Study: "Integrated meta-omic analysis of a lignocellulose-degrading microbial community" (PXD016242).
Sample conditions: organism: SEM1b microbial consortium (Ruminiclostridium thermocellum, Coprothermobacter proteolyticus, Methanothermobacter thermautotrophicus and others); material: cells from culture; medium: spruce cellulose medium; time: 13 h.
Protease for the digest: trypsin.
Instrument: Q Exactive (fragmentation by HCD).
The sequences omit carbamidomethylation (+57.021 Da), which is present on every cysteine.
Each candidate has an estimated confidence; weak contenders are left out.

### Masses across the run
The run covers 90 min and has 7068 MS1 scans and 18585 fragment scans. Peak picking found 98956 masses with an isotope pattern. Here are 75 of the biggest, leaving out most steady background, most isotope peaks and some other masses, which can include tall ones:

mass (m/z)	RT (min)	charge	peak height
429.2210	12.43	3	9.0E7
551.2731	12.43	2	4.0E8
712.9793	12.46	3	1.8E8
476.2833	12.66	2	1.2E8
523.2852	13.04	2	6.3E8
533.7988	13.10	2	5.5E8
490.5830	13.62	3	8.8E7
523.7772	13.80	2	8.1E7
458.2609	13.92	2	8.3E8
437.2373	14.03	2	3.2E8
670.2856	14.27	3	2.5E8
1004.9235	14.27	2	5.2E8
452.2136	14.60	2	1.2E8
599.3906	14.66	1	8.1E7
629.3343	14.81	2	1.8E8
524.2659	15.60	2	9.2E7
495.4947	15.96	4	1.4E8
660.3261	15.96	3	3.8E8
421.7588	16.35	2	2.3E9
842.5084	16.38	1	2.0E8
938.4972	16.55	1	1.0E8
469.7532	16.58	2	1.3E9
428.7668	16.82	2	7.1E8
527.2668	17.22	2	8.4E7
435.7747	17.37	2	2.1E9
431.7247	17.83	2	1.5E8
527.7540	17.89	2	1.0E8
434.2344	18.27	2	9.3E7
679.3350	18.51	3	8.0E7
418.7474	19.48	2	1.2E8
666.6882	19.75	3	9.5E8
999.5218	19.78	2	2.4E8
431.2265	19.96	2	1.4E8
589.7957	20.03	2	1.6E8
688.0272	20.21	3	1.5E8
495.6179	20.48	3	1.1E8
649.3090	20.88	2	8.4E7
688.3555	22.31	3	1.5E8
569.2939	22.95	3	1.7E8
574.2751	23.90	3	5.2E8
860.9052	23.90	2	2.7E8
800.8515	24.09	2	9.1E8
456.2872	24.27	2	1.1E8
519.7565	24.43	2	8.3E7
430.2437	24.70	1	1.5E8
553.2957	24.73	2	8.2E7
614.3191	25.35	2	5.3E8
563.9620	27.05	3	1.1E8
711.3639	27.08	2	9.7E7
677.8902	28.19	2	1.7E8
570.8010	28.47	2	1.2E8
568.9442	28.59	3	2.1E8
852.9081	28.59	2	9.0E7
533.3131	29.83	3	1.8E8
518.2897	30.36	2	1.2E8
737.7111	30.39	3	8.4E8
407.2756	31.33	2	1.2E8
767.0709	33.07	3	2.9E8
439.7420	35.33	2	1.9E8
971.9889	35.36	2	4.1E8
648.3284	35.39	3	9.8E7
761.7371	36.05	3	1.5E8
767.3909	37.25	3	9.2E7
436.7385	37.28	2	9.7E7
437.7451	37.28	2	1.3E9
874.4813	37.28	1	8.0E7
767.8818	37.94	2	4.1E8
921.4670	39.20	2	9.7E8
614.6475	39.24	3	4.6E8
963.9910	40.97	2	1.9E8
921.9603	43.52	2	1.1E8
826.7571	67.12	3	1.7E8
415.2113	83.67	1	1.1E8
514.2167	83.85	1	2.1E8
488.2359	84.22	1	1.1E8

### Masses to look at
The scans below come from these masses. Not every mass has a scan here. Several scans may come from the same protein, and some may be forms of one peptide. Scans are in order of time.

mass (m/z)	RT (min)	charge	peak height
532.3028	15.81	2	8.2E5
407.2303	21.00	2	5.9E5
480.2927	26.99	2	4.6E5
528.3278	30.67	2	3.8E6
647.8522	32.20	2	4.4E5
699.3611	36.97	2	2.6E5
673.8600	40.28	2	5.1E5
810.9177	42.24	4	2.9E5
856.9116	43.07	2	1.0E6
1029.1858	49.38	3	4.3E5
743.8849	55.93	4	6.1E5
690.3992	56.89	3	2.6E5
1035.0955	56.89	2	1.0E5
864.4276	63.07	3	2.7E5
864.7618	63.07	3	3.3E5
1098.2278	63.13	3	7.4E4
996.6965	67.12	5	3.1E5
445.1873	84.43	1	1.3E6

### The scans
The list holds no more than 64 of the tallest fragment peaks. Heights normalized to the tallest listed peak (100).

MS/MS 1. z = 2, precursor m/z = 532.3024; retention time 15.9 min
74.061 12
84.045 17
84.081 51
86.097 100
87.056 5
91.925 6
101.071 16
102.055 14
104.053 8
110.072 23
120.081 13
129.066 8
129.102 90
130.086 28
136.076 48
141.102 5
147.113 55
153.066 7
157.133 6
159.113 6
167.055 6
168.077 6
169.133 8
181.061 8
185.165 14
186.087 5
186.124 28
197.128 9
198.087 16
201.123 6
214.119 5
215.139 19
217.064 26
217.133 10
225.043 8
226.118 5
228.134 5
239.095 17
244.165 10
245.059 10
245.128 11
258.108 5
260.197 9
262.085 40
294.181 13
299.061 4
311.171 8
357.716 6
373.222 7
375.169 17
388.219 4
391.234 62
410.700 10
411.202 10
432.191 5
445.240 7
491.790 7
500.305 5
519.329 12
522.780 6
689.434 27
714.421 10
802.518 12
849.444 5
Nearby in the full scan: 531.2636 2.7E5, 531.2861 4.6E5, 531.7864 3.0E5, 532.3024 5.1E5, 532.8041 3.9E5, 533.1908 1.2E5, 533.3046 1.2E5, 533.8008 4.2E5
Identified fragments: 147.113 y1 +K | 294.181 y2 +F | 391.234 y3 +P | 519.329 y4 +K | 689.434 y6 +GI | 802.518 y7 +L | 262.085 b2 +M[Oxidation]N | 375.169 b3 +L | 432.191 b4 +G | 129.102 y1-H2O | 130.086 y1-NH3 | 373.222 y3-H2O | 198.087 b2-CH4SO | 245.059 b2-NH3 | 311.171 b3-CH4SO | 500.305 prec-CH4SO(2+) | 84.081 imm K-NH3 | 86.097 imm L/I | 87.056 imm N | 104.053 imm M | 120.081 imm F
Candidate sequences:
1) M[Oxidation]NLGIKPFK, probability 0.99
Protein: Sulfate transport system permease protein CysT (Cthe_2532, A3DIF5, Acetivibrio thermocellus)

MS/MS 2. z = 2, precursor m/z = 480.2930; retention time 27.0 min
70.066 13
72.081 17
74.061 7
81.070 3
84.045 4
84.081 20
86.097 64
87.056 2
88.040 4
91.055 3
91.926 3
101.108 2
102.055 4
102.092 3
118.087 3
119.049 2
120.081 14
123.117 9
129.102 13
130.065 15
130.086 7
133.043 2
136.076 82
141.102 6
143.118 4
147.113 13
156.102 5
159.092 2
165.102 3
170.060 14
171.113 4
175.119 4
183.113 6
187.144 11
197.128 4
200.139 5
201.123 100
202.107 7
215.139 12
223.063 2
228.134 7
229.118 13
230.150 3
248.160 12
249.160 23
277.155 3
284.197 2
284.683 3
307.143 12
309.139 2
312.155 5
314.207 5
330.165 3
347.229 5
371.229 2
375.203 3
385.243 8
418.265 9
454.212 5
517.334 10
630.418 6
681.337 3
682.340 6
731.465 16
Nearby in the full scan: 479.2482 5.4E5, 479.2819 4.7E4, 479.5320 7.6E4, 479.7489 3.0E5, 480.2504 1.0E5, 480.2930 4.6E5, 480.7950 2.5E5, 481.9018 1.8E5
Identified fragments: 147.113 y1 +K | 248.160 y2 +T | 347.229 y3 +V | 418.265 y4 +A | 517.334 y5 +V | 630.418 y6 +L | 731.465 y7 +T | 229.118 b2 +DI | 330.165 b3 +T | 129.102 y1-H2O | 130.086 y1-NH3 | 230.150 y2-H2O | 312.155 b3-H2O | 88.040 a1 | 201.123 a2 | 143.118 int. VA-CO | 171.113 int. VA | 187.144 int. IT-CO | 197.128 int. IT-H2O | 215.139 int. IT | 284.197 int. LVA | 314.207 int. TLV | 371.229 int. VAVT | 385.243 int. TLVA | 72.081 imm V | 74.061 imm T | 84.081 imm K-NH3 | 86.097 imm L/I | 101.108 imm K
Candidate sequences:
1) DITLVAVTK, probability 0.99
Protein: Pyridoxal phosphate homeostasis protein (Cthe_0792, A3DDJ8, Acetivibrio thermocellus)

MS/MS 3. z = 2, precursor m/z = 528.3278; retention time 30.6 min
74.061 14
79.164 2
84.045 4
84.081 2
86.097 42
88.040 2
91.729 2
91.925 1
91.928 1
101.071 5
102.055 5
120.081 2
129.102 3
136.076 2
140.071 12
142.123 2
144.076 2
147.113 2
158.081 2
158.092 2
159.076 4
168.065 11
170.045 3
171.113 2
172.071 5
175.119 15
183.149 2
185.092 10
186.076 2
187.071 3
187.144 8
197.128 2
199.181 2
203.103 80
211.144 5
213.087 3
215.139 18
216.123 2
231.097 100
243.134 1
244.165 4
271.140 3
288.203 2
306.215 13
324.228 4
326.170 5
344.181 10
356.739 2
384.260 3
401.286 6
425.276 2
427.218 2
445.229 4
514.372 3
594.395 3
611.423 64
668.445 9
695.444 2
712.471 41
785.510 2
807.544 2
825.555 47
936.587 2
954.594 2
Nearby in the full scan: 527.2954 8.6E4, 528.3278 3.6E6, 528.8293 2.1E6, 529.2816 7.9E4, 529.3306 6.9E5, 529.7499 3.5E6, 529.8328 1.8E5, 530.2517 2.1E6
Identified fragments: 175.119 y1 +R | 288.203 y2 +I | 401.286 y3 +L | 514.372 y4 +L | 611.423 y5 +P | 306.215 y5(2+) | 712.471 y6 +T | 356.739 y6(2+) | 825.555 y7 +I | 954.594 y8 +E | 231.097 b2 +TE | 344.181 b3 +I | 445.229 b4 +T | 158.092 y1-NH3 | 384.260 y3-NH3 | 594.395 y5-NH3 | 695.444 y6-NH3 | 807.544 y7-H2O | 936.587 y8-H2O | 213.087 b2-H2O | 326.170 b3-H2O | 427.218 b4-H2O | 74.061 a1 | 203.103 a2 | 183.149 int. PL-CO | 187.144 int. IT-CO | 197.128 int. IT-H2O | 211.144 int. PL | 215.139 int. IT | 243.134 int. EI | 324.228 int. PLL | 425.276 int. ITPL | 84.045 imm E-H2O | 86.097 imm L/I | 102.055 imm E
Candidate sequences:
1) TEITPLLIR, probability 0.99
Protein: Sulfate transport system permease protein CysT (Cthe_2532, A3DIF5, Acetivibrio thermocellus)

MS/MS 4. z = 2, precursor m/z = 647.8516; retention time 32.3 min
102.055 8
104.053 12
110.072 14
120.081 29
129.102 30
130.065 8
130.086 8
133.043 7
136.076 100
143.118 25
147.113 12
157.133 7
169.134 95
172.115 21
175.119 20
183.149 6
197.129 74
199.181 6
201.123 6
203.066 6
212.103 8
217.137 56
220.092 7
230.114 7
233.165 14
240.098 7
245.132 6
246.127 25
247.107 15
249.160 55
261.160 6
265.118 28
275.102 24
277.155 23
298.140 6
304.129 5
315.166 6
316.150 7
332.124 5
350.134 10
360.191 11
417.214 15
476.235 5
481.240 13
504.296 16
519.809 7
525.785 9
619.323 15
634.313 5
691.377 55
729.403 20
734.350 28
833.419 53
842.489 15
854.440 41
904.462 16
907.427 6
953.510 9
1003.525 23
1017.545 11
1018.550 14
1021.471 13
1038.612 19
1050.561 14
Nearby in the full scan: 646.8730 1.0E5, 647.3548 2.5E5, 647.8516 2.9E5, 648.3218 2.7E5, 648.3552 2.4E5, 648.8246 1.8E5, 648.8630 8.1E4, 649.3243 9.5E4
Identified fragments: 147.113 y1 +K | 481.240 y4 +GNY | 691.377 y6 +PL | 854.440 y7 +Y | 953.510 y8 +V | 1050.561 y9 +P | 525.785 y9(2+) | 245.132 b2 +MI | 129.102 y1-H2O | 130.086 y1-NH3 | 217.137 a2 | 360.191 int. PVY | 104.053 imm M | 136.076 imm Y
Candidate sequences:
1) MIPVYPLGNYK, probability 0.90
Protein: Thiamine pyrophosphate TPP-binding domain-containing protein (Cthe_0865, A3DDS0, Acetivibrio thermocellus)

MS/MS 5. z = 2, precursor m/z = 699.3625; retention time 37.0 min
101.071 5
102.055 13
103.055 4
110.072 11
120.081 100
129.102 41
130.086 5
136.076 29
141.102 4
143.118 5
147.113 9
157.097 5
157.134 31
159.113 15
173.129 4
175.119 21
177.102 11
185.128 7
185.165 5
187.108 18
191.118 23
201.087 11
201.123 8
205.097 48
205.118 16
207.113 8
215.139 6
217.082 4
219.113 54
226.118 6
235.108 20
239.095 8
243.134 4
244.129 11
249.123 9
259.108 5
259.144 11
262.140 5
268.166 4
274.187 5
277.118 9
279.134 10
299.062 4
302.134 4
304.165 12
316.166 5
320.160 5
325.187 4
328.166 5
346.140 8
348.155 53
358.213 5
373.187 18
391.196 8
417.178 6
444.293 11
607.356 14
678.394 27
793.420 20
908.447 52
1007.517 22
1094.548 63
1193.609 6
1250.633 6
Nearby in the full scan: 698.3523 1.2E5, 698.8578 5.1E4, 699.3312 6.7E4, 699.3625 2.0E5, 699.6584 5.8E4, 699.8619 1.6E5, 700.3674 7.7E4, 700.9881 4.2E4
Identified fragments: 175.119 y1 +R | 274.187 y2 +V | 444.293 y4 +GL | 607.356 y5 +Y | 678.394 y6 +A | 793.420 y7 +D | 908.447 y8 +D | 1007.517 y9 +V | 1094.548 y10 +S | 1193.609 y11 +V | 1250.633 y12 +G | 205.097 b2 +FG | 304.165 b3 +V | 391.196 b4 +S | 373.187 b4-H2O | 177.102 a2 | 129.102 int. GV-CO | 157.097 int. GV | 159.113 int. VS-CO | 187.108 int. VS | 207.113 int. AY-CO | 226.118 int. GVS-H2O | 235.108 int. AY | 244.129 int. GVS | 302.134 int. SVD | 120.081 imm F | 136.076 imm Y
Candidate sequences:
1) FGVSVDDAYGLVR, probability 0.90
Protein: Pyridoxal phosphate homeostasis protein (Cthe_0792, A3DDJ8, Acetivibrio thermocellus)

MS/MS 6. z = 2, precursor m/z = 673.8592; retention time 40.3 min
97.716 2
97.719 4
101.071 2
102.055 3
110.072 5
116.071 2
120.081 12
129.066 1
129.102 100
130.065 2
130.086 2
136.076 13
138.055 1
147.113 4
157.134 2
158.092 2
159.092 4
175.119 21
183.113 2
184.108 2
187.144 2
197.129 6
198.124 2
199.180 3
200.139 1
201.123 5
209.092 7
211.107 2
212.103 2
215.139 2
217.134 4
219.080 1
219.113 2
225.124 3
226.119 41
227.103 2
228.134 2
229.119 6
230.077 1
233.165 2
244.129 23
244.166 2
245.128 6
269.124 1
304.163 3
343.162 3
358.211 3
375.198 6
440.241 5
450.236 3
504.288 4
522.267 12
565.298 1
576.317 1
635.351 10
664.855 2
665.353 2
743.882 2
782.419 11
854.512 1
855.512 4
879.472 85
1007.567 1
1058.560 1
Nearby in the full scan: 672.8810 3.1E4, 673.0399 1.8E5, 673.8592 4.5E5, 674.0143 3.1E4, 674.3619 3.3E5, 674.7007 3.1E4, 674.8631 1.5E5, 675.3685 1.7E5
Identified fragments: 175.119 y1 +R | 304.163 y2 +E | 375.198 y3 +A | 522.267 y4 +F | 635.351 y5 +L | 782.419 y6 +F | 879.472 y7 +P | 440.241 y7(2+) | 1007.567 y8 +K | 504.288 y8(2+) | 225.124 b2 +[Gln->pyro-Glu]-QL | 565.298 b5 +DKP | 158.092 y1-NH3 | 450.236 b4-H2O | 197.129 a2 | 664.855 prec-H2O(2+) | 358.211 int. PFL | 576.317 int. PFLFA | 101.071 imm Q | 102.055 imm E | 120.081 imm F | 665.353 prec-H2O(2+)+i
Candidate sequences:
1) [Gln->pyro-Glu]-QLDKPFLFAER, probability 0.99
Protein: Orotate phosphoribosyltransferase (pyrE, B5YA22, Coprothermobacter proteolyticus)

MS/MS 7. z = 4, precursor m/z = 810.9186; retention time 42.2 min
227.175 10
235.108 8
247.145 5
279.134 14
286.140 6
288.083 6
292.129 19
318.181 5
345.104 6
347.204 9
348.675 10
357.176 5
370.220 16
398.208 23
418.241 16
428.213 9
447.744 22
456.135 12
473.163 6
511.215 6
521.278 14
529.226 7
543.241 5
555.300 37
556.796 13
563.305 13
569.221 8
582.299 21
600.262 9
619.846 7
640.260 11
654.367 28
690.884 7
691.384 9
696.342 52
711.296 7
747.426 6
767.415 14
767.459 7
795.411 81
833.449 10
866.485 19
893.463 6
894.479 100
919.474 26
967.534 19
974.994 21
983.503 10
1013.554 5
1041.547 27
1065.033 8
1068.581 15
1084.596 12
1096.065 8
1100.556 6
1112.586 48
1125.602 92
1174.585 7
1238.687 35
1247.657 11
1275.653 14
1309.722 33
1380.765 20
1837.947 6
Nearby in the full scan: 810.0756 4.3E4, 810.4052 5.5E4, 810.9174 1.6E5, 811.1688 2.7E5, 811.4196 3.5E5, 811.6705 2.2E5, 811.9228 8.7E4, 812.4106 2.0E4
Identified fragments: 347.204 y3 +ATR | 418.241 y4 +A | 555.300 y5 +H | 654.367 y6 +V | 767.459 y7 +I | 967.534 y9 +AE | 1068.581 y10 +T | 1125.602 y11 +G | 563.305 y11(2+) | 1238.687 y12 +I | 619.846 y12(2+) | 1309.722 y13 +A | 1380.765 y14 +A | 690.884 y14(2+) | 747.426 y15(2+) +L | 833.449 y17(2+) +GD | 1837.947 y19 +GD | 919.474 y19(2+) | 983.503 y20(2+) +Q | 1065.033 y21(2+) +Y | 1100.556 y22(2+) +A | 370.220 b3 +RVN | 582.299 b5 +PD | 696.342 b6 +N | 348.675 b6(2+) | 795.411 b7 +V | 398.208 b7(2+) | 894.479 b8 +V | 447.744 b8(2+) | 1041.547 b9 +F | 521.278 b9(2+) | 1112.586 b10 +A | 556.796 b10(2+) | 1275.653 b11 +Y | 974.994 y20-NH3(2+) | 767.415 a7 | 866.485 a8 | 1013.554 a9 | 1084.596 a10 | 1247.657 a11 | 235.108 int. AY | 247.145 int. VF | 286.140 int. GDL | 288.083 int. DGD | 292.129 int. YQ | 318.181 int. VFA | 345.104 int. GDGD | 357.176 int. GDLA | 428.213 int. DNVV | 691.384 y14(2+)+i
Candidate sequences:
1) RVNPDNVVFAYQGDGDLAAIGTAEIVHAATR, probability 0.99
Protein: Thiamine pyrophosphate TPP-binding domain-containing protein (Cthe_0865, A3DDS0, Acetivibrio thermocellus)

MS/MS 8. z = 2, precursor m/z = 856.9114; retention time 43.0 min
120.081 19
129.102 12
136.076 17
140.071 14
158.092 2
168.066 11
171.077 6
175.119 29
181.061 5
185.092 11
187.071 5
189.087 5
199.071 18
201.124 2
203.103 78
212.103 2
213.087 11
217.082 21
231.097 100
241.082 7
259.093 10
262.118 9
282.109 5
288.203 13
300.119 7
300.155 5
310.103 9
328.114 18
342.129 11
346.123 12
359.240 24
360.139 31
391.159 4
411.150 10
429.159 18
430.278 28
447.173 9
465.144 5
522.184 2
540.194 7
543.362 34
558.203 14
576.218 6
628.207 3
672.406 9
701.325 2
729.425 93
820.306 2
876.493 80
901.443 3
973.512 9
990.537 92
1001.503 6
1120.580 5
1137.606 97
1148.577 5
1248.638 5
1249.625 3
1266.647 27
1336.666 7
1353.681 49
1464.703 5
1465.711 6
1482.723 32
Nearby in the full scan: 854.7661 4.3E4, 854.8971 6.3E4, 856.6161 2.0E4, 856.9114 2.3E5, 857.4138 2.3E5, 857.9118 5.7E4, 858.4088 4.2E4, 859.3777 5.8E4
Identified fragments: none
Candidate sequences: not identified

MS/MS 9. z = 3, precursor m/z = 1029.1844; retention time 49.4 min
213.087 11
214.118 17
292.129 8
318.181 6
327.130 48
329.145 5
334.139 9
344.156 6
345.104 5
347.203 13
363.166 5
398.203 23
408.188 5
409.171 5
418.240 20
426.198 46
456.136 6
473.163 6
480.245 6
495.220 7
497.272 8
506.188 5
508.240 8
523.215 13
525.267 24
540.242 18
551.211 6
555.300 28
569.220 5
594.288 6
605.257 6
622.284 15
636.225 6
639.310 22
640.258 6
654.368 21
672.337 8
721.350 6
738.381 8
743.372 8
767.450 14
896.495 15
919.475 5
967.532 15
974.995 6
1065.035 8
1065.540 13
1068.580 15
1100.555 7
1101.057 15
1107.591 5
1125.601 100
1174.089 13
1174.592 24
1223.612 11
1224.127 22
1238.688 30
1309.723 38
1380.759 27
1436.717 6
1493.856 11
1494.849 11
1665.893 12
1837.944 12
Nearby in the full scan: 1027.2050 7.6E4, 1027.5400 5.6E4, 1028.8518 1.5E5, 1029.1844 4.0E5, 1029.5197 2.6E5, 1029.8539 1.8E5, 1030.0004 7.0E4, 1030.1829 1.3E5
Identified fragments: 347.203 y3 +ATR | 418.240 y4 +A | 555.300 y5 +H | 654.368 y6 +V | 767.450 y7 +I | 896.495 y8 +E | 967.532 y9 +A | 1068.580 y10 +T | 1125.601 y11 +G | 1238.688 y12 +I | 1309.723 y13 +A | 1380.759 y14 +A | 1493.856 y15 +L | 1665.893 y17 +GD | 1837.944 y19 +GD | 919.475 y19(2+) | 1065.035 y21(2+) +YQ | 1100.555 y22(2+) +A | 1174.089 y23(2+) +F | 1223.612 y24(2+) +V | 214.118 b2 +VN | 426.198 b4 +PD | 540.242 b5 +N | 639.310 b6 +V | 738.381 b7 +V | 1107.591 y11-H2O | 974.995 y20-NH3(2+) | 408.188 b4-H2O | 409.171 b4-NH3 | 523.215 b5-NH3 | 622.284 b6-NH3 | 721.350 b7-NH3 | 398.203 a4 | 213.087 int. PD | 292.129 int. YQ | 318.181 int. VFA | 327.130 int. NPD | 329.145 int. DNV | 345.104 int. GDGD | 363.166 int. AYQ | 525.267 int. PDNVV | 672.337 int. PDNVVF | 1065.540 y21(2+)+i | 1101.057 y22(2+)+i | 1174.592 y23(2+)+i | 1494.849 y15+i
Candidate sequences:
1) VNPDNVVFAYQGDGDLAAIGTAEIVHAATR picked at isotope +1, probability 0.98
Protein: Thiamine pyrophosphate TPP-binding domain-containing protein (Cthe_0865, A3DDS0, Acetivibrio thermocellus)

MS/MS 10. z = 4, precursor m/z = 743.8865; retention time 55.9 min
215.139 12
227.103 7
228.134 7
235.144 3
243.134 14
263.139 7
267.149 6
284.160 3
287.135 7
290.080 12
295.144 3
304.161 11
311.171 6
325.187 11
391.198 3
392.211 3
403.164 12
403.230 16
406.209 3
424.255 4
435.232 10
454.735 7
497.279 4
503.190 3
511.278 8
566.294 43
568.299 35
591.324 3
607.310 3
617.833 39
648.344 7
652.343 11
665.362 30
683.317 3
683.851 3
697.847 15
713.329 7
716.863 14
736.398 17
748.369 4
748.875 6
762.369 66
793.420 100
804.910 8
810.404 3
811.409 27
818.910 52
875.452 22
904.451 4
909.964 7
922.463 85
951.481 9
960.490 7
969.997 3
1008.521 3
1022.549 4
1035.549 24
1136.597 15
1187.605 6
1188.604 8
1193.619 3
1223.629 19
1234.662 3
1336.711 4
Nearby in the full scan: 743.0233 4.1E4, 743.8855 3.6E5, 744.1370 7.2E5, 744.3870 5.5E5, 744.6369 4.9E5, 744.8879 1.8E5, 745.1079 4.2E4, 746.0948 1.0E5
Identified fragments: 304.161 y2 +ER | 403.230 y3 +V | 566.294 y4 +Y | 665.362 y5 +V | 736.398 y6 +A | 793.420 y7 +G | 922.463 y8 +E | 1035.549 y9 +L | 1136.597 y10 +T | 1223.629 y11 +S | 1336.711 y12 +L | 591.324 b5 | 648.344 b6 +G | 811.409 b7 +Y | 406.209 b7(2+) | 454.735 b8(2+) +P | 511.278 b9(2+) +I | 568.299 b10(2+) +N | 1234.662 b11 +V | 617.833 b11(2+) | 697.847 b12(2+) +C | 762.369 b13(2+) +E | 818.910 b14(2+) +L | 875.452 b15(2+) +L | 287.135 y2-NH3 | 904.451 y8-H2O | 810.404 b14-NH3(2+) | 909.964 b16-H2O(2+) | 960.490 b17-H2O(2+) | 215.139 int. TL | 227.103 int. PE | 228.134 int. IN | 235.144 int. VY-CO | 243.134 int. EL | 263.139 int. VY | 290.080 int. CE | 325.187 int. PIN | 391.198 int. GAVY | 403.164 int. CEL | 424.255 int. PINV | 503.190 int. NVCE | 683.317 int. PEVHGY | 713.329 int. PINVCE
Candidate sequences:
1) KPEVHGYPINVCELLSTLEGAVYVER, probability 0.99
Protein: Thiamine pyrophosphate TPP-binding domain-containing protein (Cthe_0865, A3DDS0, Acetivibrio thermocellus)

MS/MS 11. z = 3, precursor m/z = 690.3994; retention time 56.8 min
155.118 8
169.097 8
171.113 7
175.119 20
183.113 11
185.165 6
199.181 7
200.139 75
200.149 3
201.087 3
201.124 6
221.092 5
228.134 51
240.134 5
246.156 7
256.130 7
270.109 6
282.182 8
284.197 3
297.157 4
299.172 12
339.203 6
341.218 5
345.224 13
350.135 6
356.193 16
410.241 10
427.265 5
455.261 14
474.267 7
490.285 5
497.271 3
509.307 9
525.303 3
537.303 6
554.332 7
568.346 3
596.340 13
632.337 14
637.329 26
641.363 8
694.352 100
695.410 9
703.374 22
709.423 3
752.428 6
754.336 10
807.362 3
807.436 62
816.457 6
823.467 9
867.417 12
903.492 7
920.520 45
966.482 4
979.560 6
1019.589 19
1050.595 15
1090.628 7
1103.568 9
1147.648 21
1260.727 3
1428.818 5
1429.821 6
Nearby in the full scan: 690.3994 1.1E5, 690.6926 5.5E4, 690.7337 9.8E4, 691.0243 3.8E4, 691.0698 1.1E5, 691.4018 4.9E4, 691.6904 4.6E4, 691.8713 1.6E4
Identified fragments: 175.119 y1 +R | 246.156 y2 +A | 345.224 y3 +V | 474.267 y4 +E | 637.329 y5 +Y | 694.352 y6 +G | 807.436 y7 +I | 920.520 y8 +I | 1019.589 y9 +V | 1090.628 y10 +A | 1147.648 y11 +G | 1260.727 y12 +L | 1428.818 y14 +PA | 228.134 b2 +NI | 299.172 b3 +A | 356.193 b4 +G | 455.261 b5 +V | 554.332 b6 +V | 641.363 b7 +S | 979.560 b11 | 1050.595 b12 +A | 903.492 y8-NH3 | 537.303 b6-NH3 | 200.139 a2 | 427.265 a5 | 169.097 int. PA | 171.113 int. LG | 221.092 int. GY | 256.130 int. SPA | 282.182 int. PAL | 284.197 int. AVI | 339.203 int. PALG | 341.218 int. IAGV | 350.135 int. GYE | 410.241 int. PALGA | 509.307 int. PALGAV | 1429.821 y14+i
Candidate sequences:
1) NIAGVVSPALGAVIIGYEVAR, probability 0.99
Protein: Orotate phosphoribosyltransferase (pyrE, B5YA22, Coprothermobacter proteolyticus)

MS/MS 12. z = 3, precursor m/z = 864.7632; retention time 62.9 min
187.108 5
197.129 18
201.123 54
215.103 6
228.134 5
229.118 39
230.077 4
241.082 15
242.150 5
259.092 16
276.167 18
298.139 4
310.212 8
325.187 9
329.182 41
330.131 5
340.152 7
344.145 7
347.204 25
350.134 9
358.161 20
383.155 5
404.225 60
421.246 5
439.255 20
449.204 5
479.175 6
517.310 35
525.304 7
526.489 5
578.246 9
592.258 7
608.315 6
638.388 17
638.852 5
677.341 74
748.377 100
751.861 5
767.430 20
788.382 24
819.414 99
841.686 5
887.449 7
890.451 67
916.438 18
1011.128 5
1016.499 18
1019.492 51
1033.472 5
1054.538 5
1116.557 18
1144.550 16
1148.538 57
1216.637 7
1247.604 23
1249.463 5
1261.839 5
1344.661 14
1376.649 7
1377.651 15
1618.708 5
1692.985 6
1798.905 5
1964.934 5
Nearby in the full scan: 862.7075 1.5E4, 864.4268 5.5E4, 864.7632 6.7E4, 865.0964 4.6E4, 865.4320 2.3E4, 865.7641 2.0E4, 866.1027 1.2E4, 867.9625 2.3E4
Identified fragments: 276.167 y2 +TR | 347.204 y3 +A | 404.225 y4 +G | 517.310 y5 +L | 677.341 y6 +C | 748.377 y7 +A | 819.414 y8 +A | 890.451 y9 +A | 1019.492 y10 +E | 1148.538 y11 +E | 1247.604 y12 +V | 1376.649 y13 +E | 201.123 b2 +TV | 329.182 b3 +Q | 525.304 b5 +PV | 638.388 b6 +L | 767.430 b7 +E | 1116.557 b10 +SFD | 1344.661 b12 +VE | 187.108 int. DV-CO | 197.129 int. PV | 215.103 int. DV | 228.134 int. VQ | 229.118 int. VE | 241.082 int. EE-H2O | 242.150 int. LGA | 259.092 int. EE | 310.212 int. PVL | 325.187 int. VQP | 330.131 int. EEA | 340.152 int. EVE-H2O | 344.145 int. DVE | 350.134 int. SFD | 358.161 int. EVE | 439.255 int. PVLE | 449.204 int. SFDV | 479.175 int. ESFD | 1377.651 y13+i
Candidate sequences:
1) TVQPVLESFDVEVEEAAACLGATR picked at isotope +1, probability 0.99
Protein: Sulfate transport system permease protein CysT (Cthe_2532, A3DIF5, Acetivibrio thermocellus)

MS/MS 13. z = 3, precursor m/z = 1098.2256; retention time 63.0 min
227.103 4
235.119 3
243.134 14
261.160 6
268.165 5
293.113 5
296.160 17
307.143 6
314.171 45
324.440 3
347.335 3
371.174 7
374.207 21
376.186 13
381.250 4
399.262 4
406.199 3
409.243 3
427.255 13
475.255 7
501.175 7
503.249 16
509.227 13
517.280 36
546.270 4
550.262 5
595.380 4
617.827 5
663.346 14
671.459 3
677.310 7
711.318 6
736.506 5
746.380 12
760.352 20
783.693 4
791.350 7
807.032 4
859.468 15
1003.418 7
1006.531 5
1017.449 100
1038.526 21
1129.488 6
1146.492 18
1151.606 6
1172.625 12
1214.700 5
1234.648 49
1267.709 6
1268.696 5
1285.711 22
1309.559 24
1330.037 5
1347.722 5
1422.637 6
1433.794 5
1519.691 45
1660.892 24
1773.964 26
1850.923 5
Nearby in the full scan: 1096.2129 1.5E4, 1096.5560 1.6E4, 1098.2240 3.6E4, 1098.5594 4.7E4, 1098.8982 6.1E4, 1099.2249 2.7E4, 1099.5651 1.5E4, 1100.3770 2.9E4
Identified fragments: 307.143 y2 +CK | 517.280 y4 +PL | 677.310 y5 +C | 791.350 y6 +N | 1017.449 y8 +PE | 509.227 y8(2+) | 1146.492 y9 +E | 1309.559 y10 +Y | 1422.637 y11 +L | 1519.691 y12 +P | 760.352 y12(2+) | 243.134 b2 +EI | 314.171 b3 +A | 427.255 b4 +L | 1172.625 b11 | 1285.711 b12 +I | 1660.892 b15 +FLD | 1773.964 b16 +L | 296.160 b3-H2O | 409.243 b4-H2O | 1267.709 b12-H2O | 399.262 a4 | 227.103 int. EP | 235.119 int. PH | 261.160 int. IF | 293.113 int. YE | 371.174 int. CPL | 374.207 int. PLY | 376.186 int. FLD | 381.250 int. ALPV | 406.199 int. LYE | 501.175 int. PENC | 503.249 int. PLYE | 546.270 int. PVPHD | 550.262 int. PHDSL | 663.346 int. PHDSLI
Candidate sequences:
1) EIALPVPHDSLIFLDLPLYEPENCPLCK, probability 0.99
Protein: Orotate phosphoribosyltransferase (pyrE, B5YA22, Coprothermobacter proteolyticus)

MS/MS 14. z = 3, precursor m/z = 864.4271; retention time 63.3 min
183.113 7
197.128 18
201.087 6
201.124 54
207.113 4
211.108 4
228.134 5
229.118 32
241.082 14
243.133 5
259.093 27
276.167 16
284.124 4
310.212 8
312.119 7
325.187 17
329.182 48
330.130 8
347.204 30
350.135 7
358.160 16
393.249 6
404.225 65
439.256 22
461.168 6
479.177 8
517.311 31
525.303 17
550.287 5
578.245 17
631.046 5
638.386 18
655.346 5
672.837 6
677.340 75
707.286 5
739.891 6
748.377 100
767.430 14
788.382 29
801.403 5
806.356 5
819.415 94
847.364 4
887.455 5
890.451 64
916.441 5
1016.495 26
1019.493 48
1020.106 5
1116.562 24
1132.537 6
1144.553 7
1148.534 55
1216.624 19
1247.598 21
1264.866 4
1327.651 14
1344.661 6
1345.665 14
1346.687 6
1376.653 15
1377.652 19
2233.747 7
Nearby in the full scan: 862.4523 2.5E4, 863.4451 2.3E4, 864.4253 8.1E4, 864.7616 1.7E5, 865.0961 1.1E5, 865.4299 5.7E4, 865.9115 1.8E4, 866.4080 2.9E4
Identified fragments: 276.167 y2 +TR | 347.204 y3 +A | 404.225 y4 +G | 517.311 y5 +L | 677.340 y6 +C | 748.377 y7 +A | 819.415 y8 +A | 890.451 y9 +A | 1019.493 y10 +E | 1148.534 y11 +E | 1247.598 y12 +V | 1376.653 y13 +E | 201.124 b2 +TV | 329.182 b3 +Q | 525.303 b5 +PV | 638.386 b6 +L | 767.430 b7 +E | 1116.562 b10 +SFD | 1344.661 b12 +VE | 801.403 y8-H2O | 183.113 b2-H2O | 1327.651 b12-NH3 | 197.128 int. PV | 201.087 int. EA | 211.108 int. VE-H2O | 228.134 int. VQ | 229.118 int. VE | 241.082 int. EE-H2O | 243.133 int. LE | 259.093 int. EE | 310.212 int. PVL | 312.119 int. EEA-H2O | 325.187 int. VQP | 330.130 int. EEA | 350.135 int. SFD | 358.160 int. EVE | 439.256 int. PVLE | 479.177 int. ESFD | 1377.652 y13+i
Candidate sequences:
1) TVQPVLESFDVEVEEAAACLGATR, probability 0.99
Protein: Sulfate transport system permease protein CysT (Cthe_2532, A3DIF5, Acetivibrio thermocellus)

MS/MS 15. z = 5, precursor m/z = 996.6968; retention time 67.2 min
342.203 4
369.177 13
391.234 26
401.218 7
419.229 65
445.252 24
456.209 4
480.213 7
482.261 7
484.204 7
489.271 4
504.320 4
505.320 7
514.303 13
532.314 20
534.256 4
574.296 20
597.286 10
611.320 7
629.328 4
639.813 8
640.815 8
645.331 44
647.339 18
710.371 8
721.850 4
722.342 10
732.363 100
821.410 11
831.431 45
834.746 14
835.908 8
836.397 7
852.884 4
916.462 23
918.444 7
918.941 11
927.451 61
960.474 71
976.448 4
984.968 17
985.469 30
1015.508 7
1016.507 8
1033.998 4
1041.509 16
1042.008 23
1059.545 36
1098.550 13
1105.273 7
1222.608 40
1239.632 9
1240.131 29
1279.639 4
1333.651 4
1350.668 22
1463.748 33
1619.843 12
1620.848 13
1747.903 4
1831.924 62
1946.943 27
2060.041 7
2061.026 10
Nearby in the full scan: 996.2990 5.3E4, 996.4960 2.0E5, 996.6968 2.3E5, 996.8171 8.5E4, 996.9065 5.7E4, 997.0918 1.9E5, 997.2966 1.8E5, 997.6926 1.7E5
Identified fragments: none
Candidate sequences: unassigned

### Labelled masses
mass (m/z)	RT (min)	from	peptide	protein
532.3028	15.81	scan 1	M[Oxidation]NLGIKPFK	Sulfate transport system permease protein CysT (A3DIF5)
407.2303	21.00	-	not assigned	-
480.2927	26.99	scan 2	DITLVAVTK	Pyridoxal phosphate homeostasis protein (A3DDJ8)
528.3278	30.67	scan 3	TEITPLLIR	Sulfate transport system permease protein CysT (A3DIF5)
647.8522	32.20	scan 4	MIPVYPLGNYK	Thiamine pyrophosphate TPP-binding domain-containing protein (A3DDS0)
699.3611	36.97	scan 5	FGVSVDDAYGLVR	Pyridoxal phosphate homeostasis protein (A3DDJ8)
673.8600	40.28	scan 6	[Gln->pyro-Glu]-QLDKPFLFAER	pyrE
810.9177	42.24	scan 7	RVNPDNVVFAYQGDGDLAAIGTAEIVHAATR	Thiamine pyrophosphate TPP-binding domain-containing protein (A3DDS0)
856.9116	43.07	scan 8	not assigned	-
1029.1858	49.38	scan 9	VNPDNVVFAYQGDGDLAAIGTAEIVHAATR picked at isotope +1	Thiamine pyrophosphate TPP-binding domain-containing protein (A3DDS0)
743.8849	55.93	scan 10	KPEVHGYPINVCELLSTLEGAVYVER	Thiamine pyrophosphate TPP-binding domain-containing protein (A3DDS0)
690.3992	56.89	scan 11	NIAGVVSPALGAVIIGYEVAR	pyrE
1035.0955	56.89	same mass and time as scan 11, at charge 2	NIAGVVSPALGAVIIGYEVAR	pyrE
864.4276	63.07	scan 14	TVQPVLESFDVEVEEAAACLGATR	Sulfate transport system permease protein CysT (A3DIF5)
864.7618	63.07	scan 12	TVQPVLESFDVEVEEAAACLGATR picked at isotope +1	Sulfate transport system permease protein CysT (A3DIF5)
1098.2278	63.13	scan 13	EIALPVPHDSLIFLDLPLYEPENCPLCK	pyrE
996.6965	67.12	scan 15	not assigned	-
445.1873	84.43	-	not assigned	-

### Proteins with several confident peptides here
- Scans 1, 3, 12 and 14: 3 peptides of Sulfate transport system permease protein CysT (Cthe_2532, A3DIF5, Acetivibrio thermocellus). These scans cover residues 1-9, 164-187 and 232-240 of its 282 residues.
- Scans 2 and 5: 2 peptides of Pyridoxal phosphate homeostasis protein (Cthe_0792, A3DDJ8, Acetivibrio thermocellus). These scans cover residues 32-40 and 139-151 of its 234 residues.
- Scans 4, 7, 9 and 10: 4 peptides of Thiamine pyrophosphate TPP-binding domain-containing protein (Cthe_0865, A3DDS0, Acetivibrio thermocellus). These scans cover residues 81-111, 150-175 and 232-242 of its 248 residues.
- Scans 6, 11 and 13: 3 peptides of Orotate phosphoribosyltransferase (pyrE, B5YA22, Coprothermobacter proteolyticus). These scans cover residues 61-92 and 150-177 of its 195 residues.